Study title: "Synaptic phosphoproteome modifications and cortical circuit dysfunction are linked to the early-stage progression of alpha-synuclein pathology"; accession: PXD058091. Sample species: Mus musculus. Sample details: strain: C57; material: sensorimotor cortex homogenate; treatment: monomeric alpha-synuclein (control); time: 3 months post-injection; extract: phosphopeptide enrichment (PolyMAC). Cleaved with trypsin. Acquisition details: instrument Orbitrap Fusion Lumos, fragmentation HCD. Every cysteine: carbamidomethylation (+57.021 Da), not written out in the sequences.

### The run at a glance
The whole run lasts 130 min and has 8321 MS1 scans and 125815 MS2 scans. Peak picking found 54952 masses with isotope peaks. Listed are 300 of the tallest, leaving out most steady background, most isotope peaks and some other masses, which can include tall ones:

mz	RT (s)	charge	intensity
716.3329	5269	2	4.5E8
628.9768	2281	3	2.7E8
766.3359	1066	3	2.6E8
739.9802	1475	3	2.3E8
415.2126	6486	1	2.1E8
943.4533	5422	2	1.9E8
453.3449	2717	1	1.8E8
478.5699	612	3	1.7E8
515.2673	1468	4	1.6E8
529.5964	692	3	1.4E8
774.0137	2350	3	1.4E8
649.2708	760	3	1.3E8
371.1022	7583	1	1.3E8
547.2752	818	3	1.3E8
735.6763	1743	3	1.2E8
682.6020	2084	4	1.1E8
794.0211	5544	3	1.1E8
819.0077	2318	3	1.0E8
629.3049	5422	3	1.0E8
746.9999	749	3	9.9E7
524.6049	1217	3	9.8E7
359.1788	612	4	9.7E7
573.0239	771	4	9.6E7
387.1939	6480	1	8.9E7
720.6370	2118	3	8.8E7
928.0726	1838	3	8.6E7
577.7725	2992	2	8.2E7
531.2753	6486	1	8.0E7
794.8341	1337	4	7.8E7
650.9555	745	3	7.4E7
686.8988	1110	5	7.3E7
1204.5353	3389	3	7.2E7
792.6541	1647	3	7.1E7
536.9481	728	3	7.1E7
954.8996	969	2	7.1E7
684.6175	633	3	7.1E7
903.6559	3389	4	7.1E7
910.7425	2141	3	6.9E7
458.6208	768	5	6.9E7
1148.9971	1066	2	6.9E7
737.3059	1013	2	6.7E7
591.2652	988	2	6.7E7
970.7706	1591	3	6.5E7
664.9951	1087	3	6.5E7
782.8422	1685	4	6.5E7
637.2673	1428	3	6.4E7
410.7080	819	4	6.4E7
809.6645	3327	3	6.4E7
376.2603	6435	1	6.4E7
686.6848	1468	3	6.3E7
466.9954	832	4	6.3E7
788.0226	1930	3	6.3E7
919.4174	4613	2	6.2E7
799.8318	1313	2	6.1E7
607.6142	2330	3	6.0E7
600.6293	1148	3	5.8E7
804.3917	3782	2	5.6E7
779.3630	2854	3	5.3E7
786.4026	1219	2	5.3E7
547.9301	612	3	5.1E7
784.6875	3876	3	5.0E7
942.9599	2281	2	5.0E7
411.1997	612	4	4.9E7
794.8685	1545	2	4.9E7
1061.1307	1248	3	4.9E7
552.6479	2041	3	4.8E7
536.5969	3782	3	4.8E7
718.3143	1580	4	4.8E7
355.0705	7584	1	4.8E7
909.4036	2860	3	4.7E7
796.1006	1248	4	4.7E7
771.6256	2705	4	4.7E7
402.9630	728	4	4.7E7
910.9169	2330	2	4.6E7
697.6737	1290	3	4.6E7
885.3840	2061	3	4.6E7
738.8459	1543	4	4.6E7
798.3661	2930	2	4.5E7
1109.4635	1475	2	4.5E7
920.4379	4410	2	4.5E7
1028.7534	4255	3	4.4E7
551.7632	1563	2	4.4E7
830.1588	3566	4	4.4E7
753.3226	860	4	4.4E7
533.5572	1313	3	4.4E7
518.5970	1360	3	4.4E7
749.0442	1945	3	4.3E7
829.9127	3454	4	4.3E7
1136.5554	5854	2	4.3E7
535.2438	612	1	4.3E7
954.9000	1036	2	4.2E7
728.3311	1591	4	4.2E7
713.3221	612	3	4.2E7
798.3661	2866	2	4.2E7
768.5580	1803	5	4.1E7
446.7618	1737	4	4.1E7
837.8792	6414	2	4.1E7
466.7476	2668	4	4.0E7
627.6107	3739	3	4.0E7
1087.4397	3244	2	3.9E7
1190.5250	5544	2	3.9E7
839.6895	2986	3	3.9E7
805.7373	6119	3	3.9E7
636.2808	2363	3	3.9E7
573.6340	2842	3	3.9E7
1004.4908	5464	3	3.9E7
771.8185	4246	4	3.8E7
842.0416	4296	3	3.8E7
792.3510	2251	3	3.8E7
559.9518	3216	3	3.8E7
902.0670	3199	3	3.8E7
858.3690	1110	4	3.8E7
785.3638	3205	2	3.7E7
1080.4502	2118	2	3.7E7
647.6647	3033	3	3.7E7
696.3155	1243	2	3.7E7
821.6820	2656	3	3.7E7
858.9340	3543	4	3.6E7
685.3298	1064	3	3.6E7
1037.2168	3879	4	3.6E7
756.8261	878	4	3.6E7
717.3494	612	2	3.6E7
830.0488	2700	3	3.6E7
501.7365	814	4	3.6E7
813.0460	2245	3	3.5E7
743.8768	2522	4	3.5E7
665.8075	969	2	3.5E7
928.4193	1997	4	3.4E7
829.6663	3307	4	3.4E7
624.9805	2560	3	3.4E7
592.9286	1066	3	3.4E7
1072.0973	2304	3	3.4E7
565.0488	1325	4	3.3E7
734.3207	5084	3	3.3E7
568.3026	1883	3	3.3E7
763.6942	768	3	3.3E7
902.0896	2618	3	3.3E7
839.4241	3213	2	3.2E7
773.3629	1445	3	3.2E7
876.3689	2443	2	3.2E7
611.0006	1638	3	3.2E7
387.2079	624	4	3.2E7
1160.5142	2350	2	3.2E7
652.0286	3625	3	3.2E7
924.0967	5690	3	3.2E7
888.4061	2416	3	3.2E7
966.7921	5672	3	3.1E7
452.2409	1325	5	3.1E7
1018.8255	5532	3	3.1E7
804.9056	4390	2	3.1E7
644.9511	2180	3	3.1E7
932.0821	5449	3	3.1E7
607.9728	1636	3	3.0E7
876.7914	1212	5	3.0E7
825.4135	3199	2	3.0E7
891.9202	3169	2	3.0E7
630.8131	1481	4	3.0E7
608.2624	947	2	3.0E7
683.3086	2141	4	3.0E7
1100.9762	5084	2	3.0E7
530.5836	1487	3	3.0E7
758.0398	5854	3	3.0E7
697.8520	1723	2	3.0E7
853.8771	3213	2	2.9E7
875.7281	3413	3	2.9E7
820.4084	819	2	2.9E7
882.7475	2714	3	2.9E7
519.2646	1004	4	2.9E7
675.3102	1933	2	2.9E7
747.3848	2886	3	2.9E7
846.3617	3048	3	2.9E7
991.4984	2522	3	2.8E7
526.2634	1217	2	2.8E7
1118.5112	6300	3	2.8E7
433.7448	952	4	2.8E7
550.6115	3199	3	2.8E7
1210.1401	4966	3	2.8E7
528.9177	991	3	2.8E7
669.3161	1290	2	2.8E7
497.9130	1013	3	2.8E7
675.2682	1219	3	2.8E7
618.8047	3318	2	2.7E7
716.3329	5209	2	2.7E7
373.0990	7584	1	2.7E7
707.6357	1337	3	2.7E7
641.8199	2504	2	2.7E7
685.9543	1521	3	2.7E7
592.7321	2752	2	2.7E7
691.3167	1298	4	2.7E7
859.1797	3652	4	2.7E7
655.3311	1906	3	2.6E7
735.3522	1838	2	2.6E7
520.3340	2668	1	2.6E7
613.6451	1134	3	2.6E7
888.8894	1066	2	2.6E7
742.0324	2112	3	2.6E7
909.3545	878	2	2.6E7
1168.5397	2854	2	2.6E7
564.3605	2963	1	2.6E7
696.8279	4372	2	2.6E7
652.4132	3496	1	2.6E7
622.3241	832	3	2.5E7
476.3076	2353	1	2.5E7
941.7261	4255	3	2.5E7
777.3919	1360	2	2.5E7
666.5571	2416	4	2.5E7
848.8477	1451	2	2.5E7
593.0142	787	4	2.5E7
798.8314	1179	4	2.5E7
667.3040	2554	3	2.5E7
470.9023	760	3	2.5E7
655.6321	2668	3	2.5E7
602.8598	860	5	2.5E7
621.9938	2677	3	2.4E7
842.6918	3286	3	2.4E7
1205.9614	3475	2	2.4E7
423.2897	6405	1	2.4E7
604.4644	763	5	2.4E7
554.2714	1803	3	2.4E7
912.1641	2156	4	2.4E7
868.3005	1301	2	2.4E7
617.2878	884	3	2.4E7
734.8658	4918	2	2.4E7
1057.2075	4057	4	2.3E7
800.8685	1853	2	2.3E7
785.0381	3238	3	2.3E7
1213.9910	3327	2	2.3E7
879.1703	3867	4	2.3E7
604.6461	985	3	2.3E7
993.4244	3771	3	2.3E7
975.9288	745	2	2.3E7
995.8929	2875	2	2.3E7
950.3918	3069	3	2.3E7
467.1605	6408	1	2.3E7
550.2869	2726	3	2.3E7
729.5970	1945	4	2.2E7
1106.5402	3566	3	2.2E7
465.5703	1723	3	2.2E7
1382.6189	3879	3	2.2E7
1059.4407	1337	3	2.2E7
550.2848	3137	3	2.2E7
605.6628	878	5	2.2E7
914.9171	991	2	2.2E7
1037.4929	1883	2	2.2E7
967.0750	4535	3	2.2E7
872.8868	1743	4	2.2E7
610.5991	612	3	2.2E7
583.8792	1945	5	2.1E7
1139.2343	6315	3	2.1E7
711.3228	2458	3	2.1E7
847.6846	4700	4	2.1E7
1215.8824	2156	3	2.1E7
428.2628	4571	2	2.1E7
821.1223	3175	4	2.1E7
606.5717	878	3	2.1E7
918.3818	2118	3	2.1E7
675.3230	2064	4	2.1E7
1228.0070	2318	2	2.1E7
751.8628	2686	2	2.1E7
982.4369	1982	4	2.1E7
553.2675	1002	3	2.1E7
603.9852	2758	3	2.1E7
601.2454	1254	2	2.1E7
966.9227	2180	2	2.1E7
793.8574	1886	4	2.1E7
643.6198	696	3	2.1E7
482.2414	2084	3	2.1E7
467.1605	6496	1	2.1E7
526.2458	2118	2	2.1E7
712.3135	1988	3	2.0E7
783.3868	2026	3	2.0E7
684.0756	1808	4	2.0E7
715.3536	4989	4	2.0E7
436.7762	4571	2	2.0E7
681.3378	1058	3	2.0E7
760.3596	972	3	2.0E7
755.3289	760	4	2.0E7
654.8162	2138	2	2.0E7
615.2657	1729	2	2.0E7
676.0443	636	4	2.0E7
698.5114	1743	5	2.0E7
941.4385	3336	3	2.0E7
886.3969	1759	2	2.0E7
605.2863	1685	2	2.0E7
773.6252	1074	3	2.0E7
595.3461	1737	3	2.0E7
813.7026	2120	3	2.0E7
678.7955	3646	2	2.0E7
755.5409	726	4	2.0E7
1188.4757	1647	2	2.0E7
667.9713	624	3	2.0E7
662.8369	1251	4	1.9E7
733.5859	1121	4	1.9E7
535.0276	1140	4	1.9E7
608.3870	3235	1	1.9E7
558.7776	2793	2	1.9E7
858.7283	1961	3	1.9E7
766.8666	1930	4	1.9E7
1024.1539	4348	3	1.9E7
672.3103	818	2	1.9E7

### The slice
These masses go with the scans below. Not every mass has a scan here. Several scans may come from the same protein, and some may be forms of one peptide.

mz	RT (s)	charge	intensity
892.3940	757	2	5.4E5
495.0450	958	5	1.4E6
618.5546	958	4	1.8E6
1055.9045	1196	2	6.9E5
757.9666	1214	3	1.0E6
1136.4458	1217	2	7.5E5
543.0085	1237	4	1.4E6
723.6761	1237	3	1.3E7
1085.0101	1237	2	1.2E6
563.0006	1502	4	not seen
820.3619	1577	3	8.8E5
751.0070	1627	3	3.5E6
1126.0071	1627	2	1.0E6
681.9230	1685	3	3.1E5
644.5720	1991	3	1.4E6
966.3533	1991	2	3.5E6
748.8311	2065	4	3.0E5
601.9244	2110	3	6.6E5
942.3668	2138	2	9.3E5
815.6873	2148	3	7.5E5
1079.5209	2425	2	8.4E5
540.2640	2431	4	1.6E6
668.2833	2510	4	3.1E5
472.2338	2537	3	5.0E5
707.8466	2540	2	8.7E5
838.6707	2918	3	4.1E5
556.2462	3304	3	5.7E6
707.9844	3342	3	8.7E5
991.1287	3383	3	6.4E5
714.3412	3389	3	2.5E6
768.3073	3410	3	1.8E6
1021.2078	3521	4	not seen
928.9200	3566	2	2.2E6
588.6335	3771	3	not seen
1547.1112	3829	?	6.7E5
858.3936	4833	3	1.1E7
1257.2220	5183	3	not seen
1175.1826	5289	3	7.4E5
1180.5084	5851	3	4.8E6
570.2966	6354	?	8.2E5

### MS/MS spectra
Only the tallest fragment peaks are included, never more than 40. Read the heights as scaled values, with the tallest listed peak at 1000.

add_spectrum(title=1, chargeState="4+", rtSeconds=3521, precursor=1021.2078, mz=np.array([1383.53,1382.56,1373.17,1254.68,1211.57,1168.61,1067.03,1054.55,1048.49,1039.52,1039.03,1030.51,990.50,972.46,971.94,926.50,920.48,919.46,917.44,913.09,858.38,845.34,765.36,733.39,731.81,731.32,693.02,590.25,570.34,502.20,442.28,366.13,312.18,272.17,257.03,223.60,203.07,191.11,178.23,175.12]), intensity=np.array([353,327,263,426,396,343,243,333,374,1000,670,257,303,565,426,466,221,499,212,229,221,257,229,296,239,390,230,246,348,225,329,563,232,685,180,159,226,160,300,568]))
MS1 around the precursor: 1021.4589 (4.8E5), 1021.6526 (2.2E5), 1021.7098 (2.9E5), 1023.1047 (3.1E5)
Interpreted peaks: 175.12 (y1), 203.07 (b2), 312.18 (y2), 366.13 (b3), 693.02 (y19^3), 926.50 (y8), 990.50 (y18^2), 1030.51 (y19-17^2), 1039.03 (y19^2), 1039.52 (y19^2 M+1), 1054.55 (y9), 1254.68 (y11), 1382.56 (b13)
Suggested sequence: SDYATYSNSNHAAPSSNAS[Phospho]PPEGFASHSLQTSDVVIHR, probability 55%; or SDYATYSNSNHAAPS[Phospho]SNASPPEGFASHSLQTSDVVIHR, probability 15%; or SDYATYSNSNHAAPSS[Phospho]NASPPEGFASHSLQTSDVVIHR, probability 15%

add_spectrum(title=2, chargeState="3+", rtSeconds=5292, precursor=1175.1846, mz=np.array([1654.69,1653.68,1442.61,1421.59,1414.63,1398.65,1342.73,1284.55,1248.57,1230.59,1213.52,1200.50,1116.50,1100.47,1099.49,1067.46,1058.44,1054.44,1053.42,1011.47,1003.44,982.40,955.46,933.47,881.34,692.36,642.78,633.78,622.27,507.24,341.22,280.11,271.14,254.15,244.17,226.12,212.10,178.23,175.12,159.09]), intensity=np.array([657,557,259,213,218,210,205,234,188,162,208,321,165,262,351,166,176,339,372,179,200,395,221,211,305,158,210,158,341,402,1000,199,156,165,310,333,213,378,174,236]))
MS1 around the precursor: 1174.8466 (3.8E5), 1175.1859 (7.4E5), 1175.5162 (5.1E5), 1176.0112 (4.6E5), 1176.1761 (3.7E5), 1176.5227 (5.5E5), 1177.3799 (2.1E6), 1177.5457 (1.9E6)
Interpreted peaks: -
Suggested sequence: not identified

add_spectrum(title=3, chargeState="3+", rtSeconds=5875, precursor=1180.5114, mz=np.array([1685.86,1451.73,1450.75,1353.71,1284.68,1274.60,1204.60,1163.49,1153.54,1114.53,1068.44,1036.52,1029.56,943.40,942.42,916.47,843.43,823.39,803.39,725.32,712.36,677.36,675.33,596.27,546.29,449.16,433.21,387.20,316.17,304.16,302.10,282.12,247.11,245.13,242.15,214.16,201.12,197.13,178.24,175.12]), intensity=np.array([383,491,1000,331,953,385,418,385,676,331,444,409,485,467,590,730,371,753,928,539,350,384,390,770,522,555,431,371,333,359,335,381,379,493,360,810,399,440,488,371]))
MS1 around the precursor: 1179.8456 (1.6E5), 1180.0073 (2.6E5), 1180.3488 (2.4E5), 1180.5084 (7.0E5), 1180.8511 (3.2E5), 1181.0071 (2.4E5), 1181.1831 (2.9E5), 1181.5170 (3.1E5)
Interpreted peaks: 175.12 (y1), 214.16 (IQ-28 internal), 242.15 (IQ internal), 245.13 (PF internal), 282.12 (b3), 304.16 (y2), 316.17 (PFA internal), 387.20 (PFAA internal), 433.21 (y3), 546.29 (y4), 596.27 (b7), 675.33 (y5), 677.36 (y12-98^2), 725.32 (b8), 803.39 (y6), 823.39 (y14^2), 916.47 (y7), 1029.56 (y8), 1068.44 (b13), 1163.49 (b14-18), 1284.68 (y11), 1353.71 (y12-98), 1450.75 (y13-98)
Suggested sequence: SGHLGSGEGGN[Deamidated]GGLPFAACS[Phospho]PPS[Phospho]PSALIQELEER, probability 90%

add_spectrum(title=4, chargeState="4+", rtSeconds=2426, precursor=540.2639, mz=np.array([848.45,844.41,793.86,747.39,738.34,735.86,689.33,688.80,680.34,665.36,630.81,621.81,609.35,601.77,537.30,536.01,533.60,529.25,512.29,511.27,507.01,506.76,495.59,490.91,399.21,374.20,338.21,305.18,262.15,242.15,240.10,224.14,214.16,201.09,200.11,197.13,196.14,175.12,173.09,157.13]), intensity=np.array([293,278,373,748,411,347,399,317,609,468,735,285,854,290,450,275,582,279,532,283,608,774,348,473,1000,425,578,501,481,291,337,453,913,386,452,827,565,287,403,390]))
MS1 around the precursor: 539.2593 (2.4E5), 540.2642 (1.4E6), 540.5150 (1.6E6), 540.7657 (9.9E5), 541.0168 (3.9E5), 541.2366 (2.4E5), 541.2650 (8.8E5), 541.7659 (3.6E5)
Interpreted peaks: 173.09 (AE-28 internal), 175.12 (y1), 200.11 (y3^2), 201.09 (AE internal), 214.16 (a2), 224.14 (b2-18), 242.15 (b2), 262.15 (y2), 305.18 (y5^2), 338.21 (b3-17), 399.21 (y3), 512.29 (y4), 536.01 (prec-17^4), 537.30 (b5-18), 601.77 (y10^2), 609.35 (y5), 665.36 (b6-18), 688.80 (y12^2), 738.34 (y13^2), 793.86 (y14-17^2)
Suggested sequence: QLLAEQVSSHTTSS[Phospho]PLHSR, probability 30%; or QLLAEQVSSHTTS[Phospho]SPLHSR, probability 20%; or QLLAEQVSSHTT[Phospho]SSPLHSR, probability 20%; or QLLAEQVSSHT[Phospho]TSSPLHSR, probability 15%

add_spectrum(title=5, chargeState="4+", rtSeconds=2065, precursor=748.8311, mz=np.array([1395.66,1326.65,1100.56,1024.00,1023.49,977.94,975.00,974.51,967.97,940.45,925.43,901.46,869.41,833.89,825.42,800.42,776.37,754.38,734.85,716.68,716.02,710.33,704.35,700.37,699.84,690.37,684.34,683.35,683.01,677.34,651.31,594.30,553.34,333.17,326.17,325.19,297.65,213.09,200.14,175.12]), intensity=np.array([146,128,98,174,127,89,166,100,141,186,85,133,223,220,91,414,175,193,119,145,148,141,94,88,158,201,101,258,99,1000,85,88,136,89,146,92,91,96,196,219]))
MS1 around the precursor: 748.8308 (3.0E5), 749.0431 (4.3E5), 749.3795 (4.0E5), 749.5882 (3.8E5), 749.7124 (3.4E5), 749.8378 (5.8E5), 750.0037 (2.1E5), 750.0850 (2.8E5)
Interpreted peaks: 175.12 (y1), 213.09 (DP internal), 297.65 (b6-18^2), 333.17 (b7-18^2), 594.30 (b6-18), 677.34 (y12^2), 683.35 (b7), 734.85 (y13^2), 754.38 (b8), 776.37 (y14-98^2), 825.42 (b9), 833.89 (y15-98^2), 869.41 (y16-98^2), 940.45 (b10)
Suggested sequence: RGPAETAAADSEADT[Phospho]DPEEERIEAGPAR with an M+1 precursor, probability 90%

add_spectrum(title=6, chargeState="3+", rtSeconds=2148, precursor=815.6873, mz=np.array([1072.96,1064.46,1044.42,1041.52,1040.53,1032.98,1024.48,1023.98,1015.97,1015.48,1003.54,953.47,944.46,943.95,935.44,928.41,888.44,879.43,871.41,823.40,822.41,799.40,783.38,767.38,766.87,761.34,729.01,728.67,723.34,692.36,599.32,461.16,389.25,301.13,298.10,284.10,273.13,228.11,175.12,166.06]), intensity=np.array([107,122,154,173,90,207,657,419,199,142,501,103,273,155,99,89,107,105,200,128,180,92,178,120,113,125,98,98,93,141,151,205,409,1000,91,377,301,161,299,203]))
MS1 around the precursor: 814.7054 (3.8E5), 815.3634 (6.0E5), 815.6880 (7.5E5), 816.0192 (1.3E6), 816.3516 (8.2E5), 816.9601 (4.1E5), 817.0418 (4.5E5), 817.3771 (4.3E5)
Interpreted peaks: 175.12 (y1), 273.13 (a2), 298.10 (HC internal), 301.13 (b2), 389.25 (y3), 461.16 (b3), 692.36 (y6), 822.41 (y15-98^2), 871.41 (y15^2), 879.43 (y16-98^2), 928.41 (y16^2), 943.95 (y17-98^2), 944.46 (y17-98^2 M+1), 1003.54 (y9), 1023.98 (y18-98^2), 1024.48 (y18-98^2 M+1), 1064.46 (y18-17^2), 1072.96 (y18^2)
Suggested sequence: YHCENPASCRS[Phospho]PTLSTDTLR, probability 80%; or YHCENPAS[Phospho]CRSPTLSTDTLR, probability 10%

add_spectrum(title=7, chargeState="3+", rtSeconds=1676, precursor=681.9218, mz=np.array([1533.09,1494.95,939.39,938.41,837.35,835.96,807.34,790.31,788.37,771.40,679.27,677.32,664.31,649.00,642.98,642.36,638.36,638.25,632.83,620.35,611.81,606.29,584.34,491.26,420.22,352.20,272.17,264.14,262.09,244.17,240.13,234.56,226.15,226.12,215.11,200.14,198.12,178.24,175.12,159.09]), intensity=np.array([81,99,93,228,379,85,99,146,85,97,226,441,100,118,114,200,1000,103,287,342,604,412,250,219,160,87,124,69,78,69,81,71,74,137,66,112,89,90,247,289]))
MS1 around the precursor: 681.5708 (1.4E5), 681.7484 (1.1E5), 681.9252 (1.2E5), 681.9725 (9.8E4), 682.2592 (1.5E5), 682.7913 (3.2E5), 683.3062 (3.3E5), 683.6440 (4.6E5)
Interpreted peaks: 159.09 (immonium W), 175.12 (y1), 200.14 (b2), 215.11 (y2-17), 420.22 (y4), 491.26 (y5), 606.29 (y6), 638.25 (b6), 677.32 (y7), 837.35 (y8), 938.41 (y9)
Suggested sequence: AKS[Phospho]PSSDS[Phospho]WTCADASTGR, probability 60%; or AKSPS[Phospho]SDS[Phospho]WTCADASTGR, probability 10%; or AKS[Phospho]PSS[Phospho]DSWTCADASTGR, probability 10%; or AKS[Phospho]PS[Phospho]SDSWTCADASTGR, probability 10%

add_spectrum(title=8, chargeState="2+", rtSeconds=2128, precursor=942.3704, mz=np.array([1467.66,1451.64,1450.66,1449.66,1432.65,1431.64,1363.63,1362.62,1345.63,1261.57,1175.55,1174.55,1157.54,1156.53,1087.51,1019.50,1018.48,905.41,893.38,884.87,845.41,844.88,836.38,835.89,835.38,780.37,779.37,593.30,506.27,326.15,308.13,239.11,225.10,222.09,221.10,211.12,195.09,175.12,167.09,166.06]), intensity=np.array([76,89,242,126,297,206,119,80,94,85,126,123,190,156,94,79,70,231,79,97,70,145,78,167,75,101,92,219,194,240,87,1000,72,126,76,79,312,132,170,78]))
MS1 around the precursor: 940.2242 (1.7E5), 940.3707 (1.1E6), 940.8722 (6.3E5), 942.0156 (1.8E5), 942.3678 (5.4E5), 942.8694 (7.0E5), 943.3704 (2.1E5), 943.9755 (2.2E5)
Interpreted peaks: 175.12 (y1), 211.12 (a2), 221.10 (b2-18), 225.10 (HS internal), 239.11 (b2), 308.13 (b3-18), 326.15 (b3), 506.27 (y4), 593.30 (y5), 779.37 (y7), 893.38 (prec-98^2), 905.41 (y9-98)
Suggested sequence: THSTSSS[Phospho]IGS[Phospho]GESPFSR, probability 30%; or THSTS[Phospho]SSIGS[Phospho]GESPFSR, probability 25%; or THSTSS[Phospho]SIGS[Phospho]GESPFSR, probability 25%; or THST[Phospho]SSSIGS[Phospho]GESPFSR, probability 10%

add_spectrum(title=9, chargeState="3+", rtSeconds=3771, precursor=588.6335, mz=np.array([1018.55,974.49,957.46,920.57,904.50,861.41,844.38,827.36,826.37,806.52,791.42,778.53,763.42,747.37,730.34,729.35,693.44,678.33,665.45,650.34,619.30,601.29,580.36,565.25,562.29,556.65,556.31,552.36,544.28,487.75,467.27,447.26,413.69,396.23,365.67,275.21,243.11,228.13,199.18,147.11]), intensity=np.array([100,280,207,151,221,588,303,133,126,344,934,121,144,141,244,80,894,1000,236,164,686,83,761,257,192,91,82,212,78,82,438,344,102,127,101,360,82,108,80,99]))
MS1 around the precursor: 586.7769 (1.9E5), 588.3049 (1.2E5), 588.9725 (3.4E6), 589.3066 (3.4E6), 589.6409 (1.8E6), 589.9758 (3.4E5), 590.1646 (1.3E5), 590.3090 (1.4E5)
Interpreted peaks: -
Suggested sequence: no peptide assigned

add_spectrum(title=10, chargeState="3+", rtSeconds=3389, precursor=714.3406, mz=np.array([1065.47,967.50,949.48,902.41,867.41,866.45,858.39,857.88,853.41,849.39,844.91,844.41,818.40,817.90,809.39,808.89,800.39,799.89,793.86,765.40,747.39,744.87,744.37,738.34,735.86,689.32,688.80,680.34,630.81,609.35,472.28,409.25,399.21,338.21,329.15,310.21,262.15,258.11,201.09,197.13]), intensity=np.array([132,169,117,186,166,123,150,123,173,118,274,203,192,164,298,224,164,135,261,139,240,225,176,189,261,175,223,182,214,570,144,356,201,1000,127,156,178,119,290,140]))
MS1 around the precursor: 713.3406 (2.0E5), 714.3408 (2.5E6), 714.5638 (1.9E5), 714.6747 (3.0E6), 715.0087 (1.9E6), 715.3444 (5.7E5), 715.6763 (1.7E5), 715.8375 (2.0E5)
Interpreted peaks: 197.13 (a2), 201.09 (AE internal), 258.11 (EQ internal), 262.15 (y2), 310.21 (a3), 329.15 (AEQ internal), 338.21 (b3), 399.21 (y3), 409.25 (b4), 609.35 (y5), 630.81 (b12-18^2), 688.80 (y12^2), 738.34 (y13^2), 793.86 (y14-17^2), 817.90 (y15-98^2), 818.40 (y15-98^2 M+1), 853.41 (y16-98^2), 857.88 (y15-18^2), 858.39 (y15-18^2 M+1), 866.45 (y8-98), 902.41 (y16^2), 967.50 (y9-98), 1065.47 (y9)
Suggested sequence: [Gln->pyro-Glu]-QLLAEQVSSHTTSS[Phospho]PLHSR, probability 85%; or [Gln->pyro-Glu]-QLLAEQVSSHTTS[Phospho]SPLHSR, probability 10%

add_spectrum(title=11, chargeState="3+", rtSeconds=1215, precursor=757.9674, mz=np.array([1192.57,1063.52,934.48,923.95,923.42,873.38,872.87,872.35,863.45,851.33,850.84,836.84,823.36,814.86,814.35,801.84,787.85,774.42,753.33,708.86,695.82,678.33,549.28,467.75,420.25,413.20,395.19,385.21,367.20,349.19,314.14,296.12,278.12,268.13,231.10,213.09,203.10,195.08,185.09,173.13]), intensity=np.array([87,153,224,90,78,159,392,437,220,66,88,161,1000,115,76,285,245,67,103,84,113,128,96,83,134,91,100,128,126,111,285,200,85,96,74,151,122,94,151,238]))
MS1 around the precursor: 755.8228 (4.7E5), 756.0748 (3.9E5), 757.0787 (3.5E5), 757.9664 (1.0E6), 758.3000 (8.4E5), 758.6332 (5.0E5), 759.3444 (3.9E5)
Interpreted peaks: 203.10 (a2), 213.09 (b2-18), 231.10 (b2), 314.14 (b3-18), 413.20 (b4-18), 420.25 (y4), 467.75 (y9^2), 549.28 (y5), 678.33 (y6), 695.82 (y13-98^2), 753.33 (y14-98^2), 836.84 (y15-98^2), 863.45 (y8), 872.35 (y16-98^2), 934.48 (y9), 1063.52 (y10), 1192.57 (y11)
Suggested sequence: ETTVAS[Phospho]DS[Phospho]EEEAGKEESSVK, probability 99%

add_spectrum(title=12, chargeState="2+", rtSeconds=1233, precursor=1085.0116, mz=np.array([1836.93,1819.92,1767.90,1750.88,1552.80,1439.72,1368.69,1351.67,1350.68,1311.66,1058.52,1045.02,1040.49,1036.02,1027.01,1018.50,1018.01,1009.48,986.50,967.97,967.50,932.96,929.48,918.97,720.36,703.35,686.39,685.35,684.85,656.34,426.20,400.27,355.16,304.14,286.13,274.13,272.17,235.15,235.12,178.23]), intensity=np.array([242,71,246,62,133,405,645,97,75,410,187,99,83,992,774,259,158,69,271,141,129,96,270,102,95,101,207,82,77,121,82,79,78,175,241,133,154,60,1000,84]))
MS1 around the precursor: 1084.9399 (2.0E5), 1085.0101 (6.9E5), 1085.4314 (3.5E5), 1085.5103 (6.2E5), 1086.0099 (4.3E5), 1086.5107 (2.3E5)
Interpreted peaks: 235.12 (b2), 272.17 (y2), 304.14 (b3-98), 656.34 (y13^2), 684.85 (y14^2), 685.35 (y14^2 M+1), 686.39 (y6), 703.35 (b7-98), 720.36 (y15^2), 918.97 (y19-98^2), 929.48 (y9), 967.50 (y20-98^2), 1036.02 (prec-98^2), 1058.52 (y10), 1311.66 (y13), 1350.68 (y14-18), 1351.67 (y14-17), 1368.69 (y14), 1439.72 (y15), 1552.80 (y16), 1750.88 (y18-17), 1767.90 (y18), 1836.93 (y19-98)
Suggested sequence: HPS[Phospho]SQLAGPGVEGGEGTQKPR, probability 95%; or HPSS[Phospho]QLAGPGVEGGEGTQKPR, probability 5%

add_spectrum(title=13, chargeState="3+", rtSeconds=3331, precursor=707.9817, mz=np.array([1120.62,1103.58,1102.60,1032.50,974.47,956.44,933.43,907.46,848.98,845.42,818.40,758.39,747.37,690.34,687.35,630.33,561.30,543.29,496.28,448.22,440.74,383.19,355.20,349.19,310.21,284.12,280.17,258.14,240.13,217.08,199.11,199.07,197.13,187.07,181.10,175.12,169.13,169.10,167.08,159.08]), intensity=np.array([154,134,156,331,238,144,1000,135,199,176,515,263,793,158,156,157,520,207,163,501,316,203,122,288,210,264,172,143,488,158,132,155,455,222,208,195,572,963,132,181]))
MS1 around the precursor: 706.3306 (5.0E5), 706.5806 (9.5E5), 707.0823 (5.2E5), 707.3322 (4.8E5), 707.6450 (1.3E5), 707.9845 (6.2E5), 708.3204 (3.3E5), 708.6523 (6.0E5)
Interpreted peaks: 175.12 (y1), 240.13 (LSG-18 internal), 258.14 (LSG internal), 355.20 (PLSG internal), 448.22 (y4), 543.29 (y5-18), 561.30 (y5), 690.34 (y6), 747.37 (y7), 818.40 (y8), 933.43 (y9), 1032.50 (y10)
Suggested sequence: SS[Phospho]PPPLSGASEVDAGELGSER, probability 50%; or SSPPPLS[Phospho]GASEVDAGELGSER, probability 15%; or SSPPPLSGAS[Phospho]EVDAGELGSER, probability 15%; or S[Phospho]SPPPLSGASEVDAGELGSER, probability 10%

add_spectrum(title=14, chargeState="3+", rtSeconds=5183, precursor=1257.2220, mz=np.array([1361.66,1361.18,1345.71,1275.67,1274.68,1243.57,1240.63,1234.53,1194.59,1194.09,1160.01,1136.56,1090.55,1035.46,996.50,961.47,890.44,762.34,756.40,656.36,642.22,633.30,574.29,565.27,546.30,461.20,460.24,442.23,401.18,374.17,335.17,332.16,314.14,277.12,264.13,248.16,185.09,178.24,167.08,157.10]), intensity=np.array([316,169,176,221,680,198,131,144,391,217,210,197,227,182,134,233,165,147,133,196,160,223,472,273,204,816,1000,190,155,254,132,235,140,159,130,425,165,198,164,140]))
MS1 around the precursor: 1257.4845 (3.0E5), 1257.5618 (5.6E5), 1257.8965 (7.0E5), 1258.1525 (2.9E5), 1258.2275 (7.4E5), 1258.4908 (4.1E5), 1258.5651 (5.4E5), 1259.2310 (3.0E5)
Interpreted peaks: -
Suggested sequence: unidentified

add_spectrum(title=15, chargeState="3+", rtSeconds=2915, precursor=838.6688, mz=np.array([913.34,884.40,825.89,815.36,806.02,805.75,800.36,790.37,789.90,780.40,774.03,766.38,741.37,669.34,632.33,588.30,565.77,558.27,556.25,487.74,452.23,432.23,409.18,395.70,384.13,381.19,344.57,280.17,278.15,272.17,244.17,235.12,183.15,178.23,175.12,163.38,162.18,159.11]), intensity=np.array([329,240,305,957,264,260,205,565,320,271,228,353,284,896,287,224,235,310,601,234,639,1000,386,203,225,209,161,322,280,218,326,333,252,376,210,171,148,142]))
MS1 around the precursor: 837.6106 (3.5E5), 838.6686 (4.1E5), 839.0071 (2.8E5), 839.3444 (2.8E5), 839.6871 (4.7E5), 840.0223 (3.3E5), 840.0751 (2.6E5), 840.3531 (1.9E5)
Interpreted peaks: 235.12 (PH internal), 278.15 (y2), 381.19 (a4), 409.18 (b4), 432.23 (y4), 452.23 (b8^2), 487.74 (b9^2), 556.25 (b5), 558.27 (y6-98), 565.77 (b11-18^2), 669.34 (b6), 766.38 (b7), 806.02 (prec-98^3), 815.36 (y8-98), 913.34 (y8)
Suggested sequence: DGVHFLPHASSSAQS[Phospho]PCGS[Phospho]PGMK, probability 75%; or DGVHFLPHASS[Phospho]SAQSPCGS[Phospho]PGMK, probability 10%

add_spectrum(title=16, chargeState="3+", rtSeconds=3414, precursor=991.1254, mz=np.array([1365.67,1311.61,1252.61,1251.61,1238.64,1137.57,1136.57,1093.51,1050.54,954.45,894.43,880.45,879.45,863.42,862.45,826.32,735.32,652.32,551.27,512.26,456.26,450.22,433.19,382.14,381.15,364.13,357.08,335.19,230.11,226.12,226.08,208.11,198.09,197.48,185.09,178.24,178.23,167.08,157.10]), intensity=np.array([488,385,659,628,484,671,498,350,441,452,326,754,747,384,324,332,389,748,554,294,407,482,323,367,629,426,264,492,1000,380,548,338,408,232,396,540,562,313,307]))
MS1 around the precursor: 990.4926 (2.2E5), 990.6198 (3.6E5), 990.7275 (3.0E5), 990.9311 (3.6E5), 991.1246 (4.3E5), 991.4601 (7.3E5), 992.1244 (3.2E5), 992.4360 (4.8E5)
Interpreted peaks: 226.08 (b2-18), 335.19 (y3), 450.22 (y4), 551.27 (y5), 652.32 (y6), 879.45 (y8), 880.45 (y8 M+1), 1093.51 (y20^2), 1251.61 (y12), 1252.61 (y12 M+1)
Suggested sequence: QN[Deamidated]SSPPSSLNKNNS[Phospho]AIDSGINLTTDTSK, probability 15%; or QNSS[Phospho]PPSSLNKNNSAIDSGINLTTDTSK with an M+1 precursor, probability 15%; or QNSSPPSSLNKNNS[Phospho]AIDSGINLTTDTSK with an M+1 precursor, probability 10%; or QNSSPPSSLNKN[Deamidated]NS[Phospho]AIDSGINLTTDTSK, probability 10%

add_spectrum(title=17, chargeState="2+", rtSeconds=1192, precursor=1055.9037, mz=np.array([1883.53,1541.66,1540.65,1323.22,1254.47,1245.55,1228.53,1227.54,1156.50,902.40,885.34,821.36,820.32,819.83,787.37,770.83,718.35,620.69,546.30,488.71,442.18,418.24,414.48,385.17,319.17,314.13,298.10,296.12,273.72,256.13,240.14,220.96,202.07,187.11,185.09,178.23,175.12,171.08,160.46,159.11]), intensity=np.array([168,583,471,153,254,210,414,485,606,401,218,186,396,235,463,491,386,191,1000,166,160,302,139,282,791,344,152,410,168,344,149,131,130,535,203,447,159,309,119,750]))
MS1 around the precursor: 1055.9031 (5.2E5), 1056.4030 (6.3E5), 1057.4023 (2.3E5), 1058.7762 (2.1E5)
Interpreted peaks: 159.11 (a2), 175.12 (y1), 187.11 (b2), 256.13 (b3-18), 319.17 (y3), 418.24 (y4), 546.30 (y6), 718.35 (y8), 787.37 (y9-98), 819.83 (y17-98^2), 885.34 (y9), 902.40 (y10-98), 1245.55 (y14-98), 1254.47 (y13-18)
Suggested sequence: SVSTPS[Phospho]EAGSQDS[Phospho]GDGAVGSR, probability 45%; or SVS[Phospho]TPSEAGSQDS[Phospho]GDGAVGSR, probability 20%; or SVST[Phospho]PSEAGSQDS[Phospho]GDGAVGSR, probability 15%; or SVSTPSEAGS[Phospho]QDS[Phospho]GDGAVGSR, probability 15%

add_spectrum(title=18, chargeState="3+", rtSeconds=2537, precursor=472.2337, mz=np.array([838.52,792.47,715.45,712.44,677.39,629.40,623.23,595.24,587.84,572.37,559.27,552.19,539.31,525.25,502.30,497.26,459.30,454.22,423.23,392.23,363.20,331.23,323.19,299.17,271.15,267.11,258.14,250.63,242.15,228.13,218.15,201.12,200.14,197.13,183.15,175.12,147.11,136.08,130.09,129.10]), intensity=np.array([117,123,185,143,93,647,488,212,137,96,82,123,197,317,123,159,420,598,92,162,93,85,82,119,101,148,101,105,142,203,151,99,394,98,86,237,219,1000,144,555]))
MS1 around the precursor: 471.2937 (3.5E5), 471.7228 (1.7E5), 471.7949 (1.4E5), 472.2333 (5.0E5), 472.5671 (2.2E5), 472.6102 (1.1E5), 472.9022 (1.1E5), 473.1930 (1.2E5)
Interpreted peaks: 129.10 (y1-18), 130.09 (y1-17), 136.08 (immonium Y), 147.11 (y1), 200.14 (y2-18), 201.12 (y2-17), 218.15 (y2), 228.13 (GIG internal), 242.15 (IGA internal), 271.15 (b2), 299.17 (GIGA internal), 331.23 (y3), 454.22 (b4-98), 459.30 (y5), 525.25 (b5-98), 552.19 (b4), 572.37 (y6), 595.24 (a5), 623.23 (b5), 629.40 (y7), 792.47 (y8)
Suggested sequence: RNS[Phospho]NAYGIGALAK, probability 99%

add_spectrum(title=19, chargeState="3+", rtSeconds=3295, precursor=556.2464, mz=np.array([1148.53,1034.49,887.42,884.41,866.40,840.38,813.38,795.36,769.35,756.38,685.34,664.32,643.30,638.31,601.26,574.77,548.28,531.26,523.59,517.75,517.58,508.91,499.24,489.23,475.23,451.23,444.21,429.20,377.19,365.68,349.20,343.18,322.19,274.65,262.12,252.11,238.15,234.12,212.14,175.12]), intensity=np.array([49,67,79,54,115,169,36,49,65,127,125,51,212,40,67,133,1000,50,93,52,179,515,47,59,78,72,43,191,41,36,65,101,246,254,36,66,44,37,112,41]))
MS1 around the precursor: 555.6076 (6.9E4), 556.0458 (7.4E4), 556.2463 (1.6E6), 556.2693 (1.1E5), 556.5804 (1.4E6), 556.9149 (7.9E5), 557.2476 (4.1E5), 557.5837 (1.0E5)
Interpreted peaks: 175.12 (y1), 234.12 (NF-28 internal), 252.11 (HN internal), 262.12 (NF internal), 274.65 (y4^2), 322.19 (y2), 343.18 (y5^2), 429.20 (y10^3), 444.21 (y7^2), 451.23 (y3), 517.75 (y8^2), 523.59 (prec-98^3), 531.26 (y4-17), 548.28 (y4), 574.77 (y9^2), 643.30 (y10^2), 685.34 (y5), 756.38 (y6), 813.38 (b7-98), 884.41 (b8-98), 887.42 (y7), 1034.49 (y8), 1148.53 (y9)
Suggested sequence: TS[Phospho]IHNFMAHPEFR, probability 55%; or T[Phospho]SIHNFMAHPEFR, probability 40%

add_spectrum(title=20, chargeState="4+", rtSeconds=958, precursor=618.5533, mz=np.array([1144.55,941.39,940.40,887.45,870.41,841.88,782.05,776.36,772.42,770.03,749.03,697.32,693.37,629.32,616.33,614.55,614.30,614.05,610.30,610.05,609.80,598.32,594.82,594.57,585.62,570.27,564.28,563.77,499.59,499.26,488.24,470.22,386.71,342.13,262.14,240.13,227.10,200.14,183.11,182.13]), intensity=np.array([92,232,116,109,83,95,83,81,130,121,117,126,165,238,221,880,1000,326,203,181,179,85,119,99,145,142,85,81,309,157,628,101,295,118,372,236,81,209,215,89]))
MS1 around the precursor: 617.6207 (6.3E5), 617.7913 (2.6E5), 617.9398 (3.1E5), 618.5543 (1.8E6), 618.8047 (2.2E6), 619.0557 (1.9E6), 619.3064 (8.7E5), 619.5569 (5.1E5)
Interpreted peaks: 200.14 (a2), 227.10 (PE internal), 262.14 (y2), 342.13 (PED internal), 386.71 (y7^2), 470.22 (y4-18), 488.24 (y4), 563.77 (y10-18^2), 564.28 (y10-18^2 M+1), 598.32 (y5-18), 614.05 (prec-18^4), 614.30 (prec-17^4), 614.55 (prec-17^4 M+1), 616.33 (y5), 629.32 (y11^2), 693.37 (y12^2), 697.32 (b6-17), 772.42 (y7), 841.88 (b14-17^2), 887.45 (y8), 940.40 (b8-18), 941.39 (b8-17), 1144.55 (y10)
Suggested sequence: QVEKNDEDQKIEQDGVKPEDK, probability 90%

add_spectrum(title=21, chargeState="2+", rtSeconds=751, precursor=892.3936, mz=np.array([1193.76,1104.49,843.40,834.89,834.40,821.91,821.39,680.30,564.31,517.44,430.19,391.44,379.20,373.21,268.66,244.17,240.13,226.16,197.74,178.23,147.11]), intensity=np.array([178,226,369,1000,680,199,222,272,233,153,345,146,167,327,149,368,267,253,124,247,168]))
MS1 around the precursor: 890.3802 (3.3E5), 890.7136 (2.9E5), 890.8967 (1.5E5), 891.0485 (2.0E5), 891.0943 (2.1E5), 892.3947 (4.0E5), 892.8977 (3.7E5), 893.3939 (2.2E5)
Interpreted peaks: 147.11 (y1), 226.16 (y2-18), 240.13 (b2-18), 244.17 (y2), 430.19 (b4), 680.30 (y6), 843.40 (prec-98^2), 1104.49 (b12)
Suggested sequence: KEGDGSATTDAAPATS[Phospho]PK, probability 55%

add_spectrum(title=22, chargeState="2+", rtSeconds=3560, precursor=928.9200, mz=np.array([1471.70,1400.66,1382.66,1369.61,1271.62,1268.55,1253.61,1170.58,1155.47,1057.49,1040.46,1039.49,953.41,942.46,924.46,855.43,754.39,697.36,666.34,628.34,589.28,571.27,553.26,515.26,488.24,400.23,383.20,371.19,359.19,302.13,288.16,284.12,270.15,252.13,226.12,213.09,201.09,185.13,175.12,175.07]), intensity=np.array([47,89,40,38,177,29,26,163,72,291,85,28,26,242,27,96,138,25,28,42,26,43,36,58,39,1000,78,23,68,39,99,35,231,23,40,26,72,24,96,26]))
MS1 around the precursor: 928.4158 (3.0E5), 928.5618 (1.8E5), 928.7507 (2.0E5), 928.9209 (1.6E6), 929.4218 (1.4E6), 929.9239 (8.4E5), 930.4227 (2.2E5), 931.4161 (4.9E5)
Interpreted peaks: 175.07 (b2), 175.12 (y1), 185.13 (LA internal), 201.09 (AE internal), 213.09 (DP internal), 226.12 (PQ internal), 270.15 (b3-18), 284.12 (AET-18 internal), 288.16 (b3), 302.13 (AET internal), 359.19 (b4), 383.20 (y3-17), 400.23 (y3), 488.24 (b5), 515.26 (y4), 571.27 (b6-18), 589.28 (b6), 628.34 (y5), 697.36 (y6-98), 754.39 (y7-98), 855.43 (y8-98), 942.46 (y9-98), 953.41 (y8), 1057.49 (y10-98), 1155.47 (y10), 1170.58 (y11-98), 1268.55 (y11), 1271.62 (y12-98), 1369.61 (y12), 1400.66 (y13-98), 1471.70 (y14-98)
Suggested sequence: SSLAETLDSTGS[Phospho]LDPQR, probability 98%

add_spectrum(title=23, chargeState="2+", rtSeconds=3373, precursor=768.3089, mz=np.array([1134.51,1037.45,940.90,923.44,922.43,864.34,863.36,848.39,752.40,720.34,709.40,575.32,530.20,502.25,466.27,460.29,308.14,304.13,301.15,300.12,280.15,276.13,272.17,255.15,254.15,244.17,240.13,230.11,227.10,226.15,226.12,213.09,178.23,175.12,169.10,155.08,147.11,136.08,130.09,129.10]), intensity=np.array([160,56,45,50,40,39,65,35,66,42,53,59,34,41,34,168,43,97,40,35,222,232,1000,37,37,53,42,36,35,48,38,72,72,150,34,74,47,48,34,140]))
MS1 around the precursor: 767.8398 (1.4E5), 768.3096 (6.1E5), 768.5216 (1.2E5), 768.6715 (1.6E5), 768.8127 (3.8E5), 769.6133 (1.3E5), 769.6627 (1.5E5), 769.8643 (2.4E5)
Interpreted peaks: 175.12 (y1), 213.09 (PD internal), 255.15 (y2-17), 272.17 (y2), 300.12 (PDS internal), 304.13 (b3-98), 922.43 (y8), 1037.45 (y9), 1134.51 (y10)
Suggested sequence: S[Phospho]SFPDSTEAFDPR, probability 45%; or SS[Phospho]FPDSTEAFDPR, probability 40%

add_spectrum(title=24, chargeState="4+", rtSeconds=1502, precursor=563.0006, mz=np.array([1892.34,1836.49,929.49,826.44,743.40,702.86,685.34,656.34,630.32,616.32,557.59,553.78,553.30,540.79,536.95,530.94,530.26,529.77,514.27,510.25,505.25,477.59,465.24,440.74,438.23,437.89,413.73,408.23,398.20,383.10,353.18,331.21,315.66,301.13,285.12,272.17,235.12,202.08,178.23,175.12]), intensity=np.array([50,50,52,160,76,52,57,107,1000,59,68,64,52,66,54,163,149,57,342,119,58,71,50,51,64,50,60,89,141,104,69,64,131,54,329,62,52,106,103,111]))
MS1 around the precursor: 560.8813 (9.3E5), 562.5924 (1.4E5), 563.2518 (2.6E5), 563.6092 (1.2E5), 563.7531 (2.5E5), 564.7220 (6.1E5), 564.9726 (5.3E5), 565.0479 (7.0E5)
Compared with scan 12, this peptide measures about 79.96 Da heavier. Shared peaks include that scan's b2, y2, y9 and y13^2.
Interpreted peaks: 175.12 (y1), 235.12 (b2), 272.17 (y2), 408.23 (y7^2), 437.89 (y13^3), 438.23 (y13^3 M+1), 465.24 (y9^2), 529.77 (y10^2), 656.34 (y13^2), 929.49 (y9)
Suggested sequence: HPS[Phospho]S[Phospho]QLAGPGVEGGEGTQKPR, probability 90%

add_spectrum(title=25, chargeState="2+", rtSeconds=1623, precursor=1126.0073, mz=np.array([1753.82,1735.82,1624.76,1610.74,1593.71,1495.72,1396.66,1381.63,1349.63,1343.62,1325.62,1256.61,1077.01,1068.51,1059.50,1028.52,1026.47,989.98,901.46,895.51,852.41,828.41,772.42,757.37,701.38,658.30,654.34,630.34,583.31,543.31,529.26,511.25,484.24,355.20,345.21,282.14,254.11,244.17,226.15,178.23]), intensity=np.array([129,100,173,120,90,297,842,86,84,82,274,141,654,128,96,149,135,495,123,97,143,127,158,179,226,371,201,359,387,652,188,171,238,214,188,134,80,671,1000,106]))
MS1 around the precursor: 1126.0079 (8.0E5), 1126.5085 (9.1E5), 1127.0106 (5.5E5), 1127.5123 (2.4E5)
Interpreted peaks: 226.15 (y2-18), 244.17 (y2), 254.11 (b3-18), 345.21 (y3), 355.20 (PKE internal), 484.24 (PKEE internal), 511.25 (b5-18), 529.26 (b5), 543.31 (y5), 583.31 (PKEEV internal), 630.34 (y6), 654.34 (PKEEVA internal), 658.30 (b6), 701.38 (y7), 757.37 (b7), 772.42 (y8), 828.41 (b8), 901.46 (y9), 989.98 (y19-98^2), 1026.47 (b10-98), 1077.01 (prec-98^2), 1256.61 (y12), 1325.62 (y13-98), 1381.63 (b13-98), 1396.66 (y14-98), 1495.72 (y15-98), 1593.71 (y15), 1610.74 (b16-98), 1624.76 (y16-98), 1753.82 (y17-98)
Suggested sequence: SSPKEEVAS[Phospho]EPEEAASPTTPK, probability 99%

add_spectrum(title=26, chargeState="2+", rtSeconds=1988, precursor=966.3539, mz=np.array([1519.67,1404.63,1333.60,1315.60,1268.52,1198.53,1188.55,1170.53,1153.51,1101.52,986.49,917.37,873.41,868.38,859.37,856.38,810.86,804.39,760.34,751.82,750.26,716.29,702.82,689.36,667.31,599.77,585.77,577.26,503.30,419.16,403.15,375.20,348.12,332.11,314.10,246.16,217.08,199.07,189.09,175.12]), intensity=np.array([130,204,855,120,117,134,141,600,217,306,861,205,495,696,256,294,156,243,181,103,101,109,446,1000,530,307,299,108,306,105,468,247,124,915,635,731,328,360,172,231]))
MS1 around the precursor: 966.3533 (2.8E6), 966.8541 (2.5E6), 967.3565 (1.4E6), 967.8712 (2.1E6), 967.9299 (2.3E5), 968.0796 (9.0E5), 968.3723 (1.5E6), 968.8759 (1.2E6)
Interpreted peaks: 175.12 (y1), 189.09 (a2), 199.07 (b2-18), 217.08 (b2), 246.16 (y2), 314.10 (b3-18), 332.11 (b3), 375.20 (y3), 403.15 (b4), 503.30 (y4), 689.36 (y6), 716.29 (y12-98^2), 750.26 (b7-98), 751.82 (y13-98^2), 804.39 (y7), 873.41 (y8-98), 917.37 (prec-98^2), 986.49 (y9-98), 1101.52 (y10-98), 1268.52 (y11-98)
Suggested sequence: DTDAYS[Phospho]DLS[Phospho]DGEKEAR, probability 98%

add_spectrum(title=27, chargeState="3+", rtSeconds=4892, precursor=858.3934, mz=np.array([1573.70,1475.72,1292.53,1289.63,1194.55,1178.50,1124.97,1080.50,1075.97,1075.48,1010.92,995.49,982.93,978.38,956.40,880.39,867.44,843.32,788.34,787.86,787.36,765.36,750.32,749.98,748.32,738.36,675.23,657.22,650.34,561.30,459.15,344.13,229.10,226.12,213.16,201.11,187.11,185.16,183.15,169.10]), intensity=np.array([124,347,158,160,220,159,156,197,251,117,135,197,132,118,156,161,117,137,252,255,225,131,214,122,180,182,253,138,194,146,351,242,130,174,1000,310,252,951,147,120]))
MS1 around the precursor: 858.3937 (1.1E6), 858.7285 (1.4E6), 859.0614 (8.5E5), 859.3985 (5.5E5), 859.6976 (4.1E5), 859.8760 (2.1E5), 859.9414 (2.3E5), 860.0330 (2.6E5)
Interpreted peaks: 169.10 (y2-18), 185.16 (a2), 187.11 (y2), 201.11 (PM-28 internal), 213.16 (b2), 229.10 (PM internal), 344.13 (PMD internal), 459.15 (PMDD internal), 650.34 (y6-98), 675.23 (PMDDSE internal), 738.36 (y14-98^2), 748.32 (y6), 749.98 (y20^3), 750.32 (y20^3 M+1), 765.36 (y7-98), 787.36 (y14^2), 787.86 (y14^2 M+1), 880.39 (y8-98), 978.38 (y8), 1075.48 (y20-98^2), 1080.50 (y10-98), 1178.50 (y10), 1194.55 (y11-98), 1292.53 (y11), 1475.72 (y14-98), 1573.70 (y14)
Suggested sequence: LVLPMDDSEPALNSLDDTRHS[Phospho]PA, probability 80%; or LVLPMDDSEPALNSLDDT[Phospho]RHSPA, probability 5%

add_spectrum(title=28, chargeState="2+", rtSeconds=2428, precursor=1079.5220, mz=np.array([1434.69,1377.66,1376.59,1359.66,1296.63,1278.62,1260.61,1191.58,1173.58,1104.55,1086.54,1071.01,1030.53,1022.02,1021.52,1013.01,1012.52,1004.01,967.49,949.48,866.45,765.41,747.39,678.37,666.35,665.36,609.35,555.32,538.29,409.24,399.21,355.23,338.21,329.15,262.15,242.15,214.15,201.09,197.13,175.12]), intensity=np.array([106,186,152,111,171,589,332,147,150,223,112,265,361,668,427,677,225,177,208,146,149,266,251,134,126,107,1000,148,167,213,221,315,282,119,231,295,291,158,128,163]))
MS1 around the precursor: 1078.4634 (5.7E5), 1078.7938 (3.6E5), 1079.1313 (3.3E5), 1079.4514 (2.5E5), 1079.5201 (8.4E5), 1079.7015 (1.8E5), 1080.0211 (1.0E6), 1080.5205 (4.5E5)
Against scan 10, this peptide measures about 17.03 Da heavier. The peaks in common include scan 10's y2, y3 and y5. Moved by the same mass: scan 10's b3 to 355.23.
Interpreted peaks: 175.12 (y1), 201.09 (AE internal), 214.15 (a2), 242.15 (b2), 262.15 (y2), 329.15 (AEQ internal), 338.21 (b3-17), 355.23 (b3), 399.21 (y3), 409.24 (b4-17), 538.29 (b5-17), 555.32 (b5), 609.35 (y5), 665.36 (b6-18), 666.35 (b6-17), 678.37 (y6-98), 866.45 (y8-98), 967.49 (y9-98), 1030.53 (prec-98^2), 1071.01 (prec-17^2), 1104.55 (y10-98), 1191.58 (y11-98), 1376.59 (y12)
Suggested sequence: QLLAEQVSSHTTSS[Phospho]PLHSR, probability 95%

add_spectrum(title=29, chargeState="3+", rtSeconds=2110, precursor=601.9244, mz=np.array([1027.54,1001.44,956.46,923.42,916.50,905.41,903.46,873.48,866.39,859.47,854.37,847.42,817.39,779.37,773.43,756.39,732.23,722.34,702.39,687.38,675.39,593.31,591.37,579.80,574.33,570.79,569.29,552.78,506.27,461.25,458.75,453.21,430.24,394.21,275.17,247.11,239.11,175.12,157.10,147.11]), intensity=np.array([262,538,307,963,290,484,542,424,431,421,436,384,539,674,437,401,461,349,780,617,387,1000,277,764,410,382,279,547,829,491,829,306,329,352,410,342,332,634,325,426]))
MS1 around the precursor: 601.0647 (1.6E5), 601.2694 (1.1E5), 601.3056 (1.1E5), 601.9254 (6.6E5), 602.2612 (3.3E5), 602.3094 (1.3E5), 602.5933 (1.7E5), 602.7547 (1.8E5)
Interpreted peaks: 175.12 (y1), 239.11 (b2), 453.21 (y9-18^2), 506.27 (y4), 593.31 (y5), 722.34 (y6), 779.37 (y7), 866.39 (y8), 905.41 (y9-18), 923.42 (y9)
Suggested sequence: THSTSS[Phospho]SIGSGESPFSR, probability 20%; or THSTS[Phospho]SSIGSGESPFSR, probability 20%; or THS[Phospho]TSSSIGSGESPFSR, probability 20%; or THSTSSS[Phospho]IGSGESPFSR, probability 20%

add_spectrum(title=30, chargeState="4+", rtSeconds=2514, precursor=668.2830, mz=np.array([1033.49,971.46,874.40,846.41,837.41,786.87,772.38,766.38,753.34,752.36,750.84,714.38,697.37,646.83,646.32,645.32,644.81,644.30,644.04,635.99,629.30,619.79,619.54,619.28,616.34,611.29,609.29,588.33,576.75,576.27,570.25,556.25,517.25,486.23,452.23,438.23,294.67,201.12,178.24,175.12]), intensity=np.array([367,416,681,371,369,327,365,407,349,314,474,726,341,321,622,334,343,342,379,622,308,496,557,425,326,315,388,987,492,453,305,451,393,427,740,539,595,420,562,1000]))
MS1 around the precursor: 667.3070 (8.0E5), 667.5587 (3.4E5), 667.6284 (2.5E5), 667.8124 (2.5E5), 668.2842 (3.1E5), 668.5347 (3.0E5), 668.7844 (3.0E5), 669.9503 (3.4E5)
Interpreted peaks: 175.12 (y1), 294.67 (y5^2), 452.23 (b8^2), 486.23 (y9-98^2), 556.25 (b5), 588.33 (y5), 609.29 (b12-98^2), 629.30 (y12-98^2), 644.81 (b13-98^2), 714.38 (y7-98), 752.36 (b15-98^2), 766.38 (b7), 874.40 (y8-98), 971.46 (y9-98)
Suggested sequence: DGVHFLPHASS[Phospho]SAQSPCGS[Phospho]PGMKR, probability 35%; or DGVHFLPHASSS[Phospho]AQSPCGS[Phospho]PGMKR, probability 25%; or DGVHFLPHAS[Phospho]SSAQSPCGS[Phospho]PGMKR, probability 25%

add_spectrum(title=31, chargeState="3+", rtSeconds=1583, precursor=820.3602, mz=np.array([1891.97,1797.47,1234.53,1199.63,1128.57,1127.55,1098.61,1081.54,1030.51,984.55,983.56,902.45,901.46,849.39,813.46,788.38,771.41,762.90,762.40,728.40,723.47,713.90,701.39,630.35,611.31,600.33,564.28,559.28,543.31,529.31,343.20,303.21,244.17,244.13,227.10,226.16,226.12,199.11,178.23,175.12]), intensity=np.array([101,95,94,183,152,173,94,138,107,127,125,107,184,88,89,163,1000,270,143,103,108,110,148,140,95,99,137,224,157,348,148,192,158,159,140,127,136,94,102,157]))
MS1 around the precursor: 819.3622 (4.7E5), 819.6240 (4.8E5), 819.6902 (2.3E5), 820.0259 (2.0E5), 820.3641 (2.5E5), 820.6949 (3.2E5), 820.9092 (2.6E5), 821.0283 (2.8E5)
Relative to scan 25, the neutral mass is about 208.06 Da heavier. Recurring here: scan 25's y2, y5, y6, y7 and y9.
Interpreted peaks: 199.11 (b2-17), 226.16 (y2-18), 244.17 (y2), 543.31 (y5), 564.28 (y11^2), 630.35 (y6), 701.39 (y7), 901.46 (y9), 1030.51 (y10), 1127.55 (y11), 1234.53 (b11-98)
Suggested sequence: KSS[Phospho]PKEEVAS[Phospho]EPEEAASPTTPK, probability 60%; or KS[Phospho]S[Phospho]PKEEVASEPEEAASPTTPK, probability 20%; or KS[Phospho]SPKEEVAS[Phospho]EPEEAASPTTPK, probability 10%

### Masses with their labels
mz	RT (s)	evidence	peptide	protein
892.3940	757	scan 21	KEGDGSATTDAAPATS[Phospho]PK (uncertain)	Gap43, if the peptide is right
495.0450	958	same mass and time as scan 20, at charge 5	QVEKNDEDQKIEQDGVKPEDK	Gap43
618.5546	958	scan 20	QVEKNDEDQKIEQDGVKPEDK	Gap43
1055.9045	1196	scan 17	SVSTPS[Phospho]EAGSQDS[Phospho]GDGAVGSR (site uncertain)	Dync1i2
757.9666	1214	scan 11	ETTVAS[Phospho]DS[Phospho]EEEAGKEESSVK	Iws1
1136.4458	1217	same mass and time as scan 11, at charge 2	ETTVAS[Phospho]DS[Phospho]EEEAGKEESSVK	Iws1
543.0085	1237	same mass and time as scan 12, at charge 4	HPS[Phospho]SQLAGPGVEGGEGTQKPR (site uncertain)	Prrt2
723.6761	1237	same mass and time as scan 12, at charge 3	HPS[Phospho]SQLAGPGVEGGEGTQKPR (site uncertain)	Prrt2
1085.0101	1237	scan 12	HPS[Phospho]SQLAGPGVEGGEGTQKPR (site uncertain)	Prrt2
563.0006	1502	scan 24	HPS[Phospho]S[Phospho]QLAGPGVEGGEGTQKPR	Prrt2
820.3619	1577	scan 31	KSS[Phospho]PKEEVAS[Phospho]EPEEAASPTTPK (site uncertain)	Nop56
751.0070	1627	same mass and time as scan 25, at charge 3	SSPKEEVAS[Phospho]EPEEAASPTTPK	Nop56
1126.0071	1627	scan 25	SSPKEEVAS[Phospho]EPEEAASPTTPK	Nop56
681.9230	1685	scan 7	AKS[Phospho]PSSDS[Phospho]WTCADASTGR (site uncertain)	Arfgap1
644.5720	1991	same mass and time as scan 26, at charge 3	DTDAYS[Phospho]DLS[Phospho]DGEKEAR	Fam131b
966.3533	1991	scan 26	DTDAYS[Phospho]DLS[Phospho]DGEKEAR	Fam131b
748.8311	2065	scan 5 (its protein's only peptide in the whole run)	RGPAETAAADSEADT[Phospho]DPEEERIEAGPAR with an M+1 precursor	Fbxo31 (rests on one peptide)
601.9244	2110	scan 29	THSTSS[Phospho]SIGSGESPFSR (only a guess)	Ndrg3, if the peptide is right
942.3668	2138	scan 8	THSTSSS[Phospho]IGS[Phospho]GESPFSR (site uncertain)	Ndrg3
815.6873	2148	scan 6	YHCENPASCRS[Phospho]PTLSTDTLR (site uncertain)	Iqsec3
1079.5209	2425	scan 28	QLLAEQVSSHTTSS[Phospho]PLHSR	Stx16
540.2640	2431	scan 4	QLLAEQVSSHTTSS[Phospho]PLHSR (site uncertain)	Stx16
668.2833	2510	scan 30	DGVHFLPHASS[Phospho]SAQSPCGS[Phospho]PGMKR (site uncertain)	Ccdc88a
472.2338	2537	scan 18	RNS[Phospho]NAYGIGALAK	Fam131b
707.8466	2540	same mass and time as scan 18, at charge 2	RNS[Phospho]NAYGIGALAK	Fam131b
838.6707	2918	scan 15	DGVHFLPHASSSAQS[Phospho]PCGS[Phospho]PGMK (site uncertain)	Ccdc88a
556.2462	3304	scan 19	TS[Phospho]IHNFMAHPEFR (site uncertain)	Atp2b2
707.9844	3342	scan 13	SS[Phospho]PPPLSGASEVDAGELGSER (site uncertain)	Dpy19l1
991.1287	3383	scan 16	QN[Deamidated]SSPPSSLNKNNS[Phospho]AIDSGINLTTDTSK (only a guess)	Atp2b2, if the peptide is right
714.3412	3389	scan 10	[Gln->pyro-Glu]-QLLAEQVSSHTTSS[Phospho]PLHSR (site uncertain)	Stx16
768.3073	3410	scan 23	S[Phospho]SFPDSTEAFDPR (site uncertain)	Magi2
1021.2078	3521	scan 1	SDYATYSNSNHAAPSSNAS[Phospho]PPEGFASHSLQTSDVVIHR (site uncertain)	Magi2
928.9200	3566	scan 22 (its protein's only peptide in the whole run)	SSLAETLDSTGS[Phospho]LDPQR	Slc23a2 (rests on one peptide)
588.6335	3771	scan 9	unlabelled	-
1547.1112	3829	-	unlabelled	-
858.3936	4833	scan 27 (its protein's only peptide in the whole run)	LVLPMDDSEPALNSLDDTRHS[Phospho]PA (site uncertain)	Slc9a6 (rests on one peptide)
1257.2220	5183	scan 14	unlabelled	-
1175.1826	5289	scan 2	unlabelled	-
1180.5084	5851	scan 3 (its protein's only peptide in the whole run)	SGHLGSGEGGN[Deamidated]GGLPFAACS[Phospho]PPS[Phospho]PSALIQELEER	Lzts3 (rests on one peptide)
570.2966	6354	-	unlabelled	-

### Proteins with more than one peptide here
- Scans 1 and 23: 2 peptides of Membrane-associated guanylate kinase, WW and PDZ domain-containing protein 2 (Magi2, Q9WVQ1). These scans cover residues 725-737 and 887-924 of its 1275 residues.
- Scans 15 and 30: 2 peptides of Girdin (Ccdc88a, Q5SNZ0). These scans cover residues 219-242 of its 1873 residues.
- Scans 18 and 26: 2 peptides of Protein FAM131B (Fam131b, Q3TY60). These scans cover residues 45-57 and 109-124 of its 332 residues.
- Scans 25 and 31: 2 peptides of Nucleolar protein 56 (Nop56, Q9D6Z1). These scans cover residues 527-548 of its 580 residues.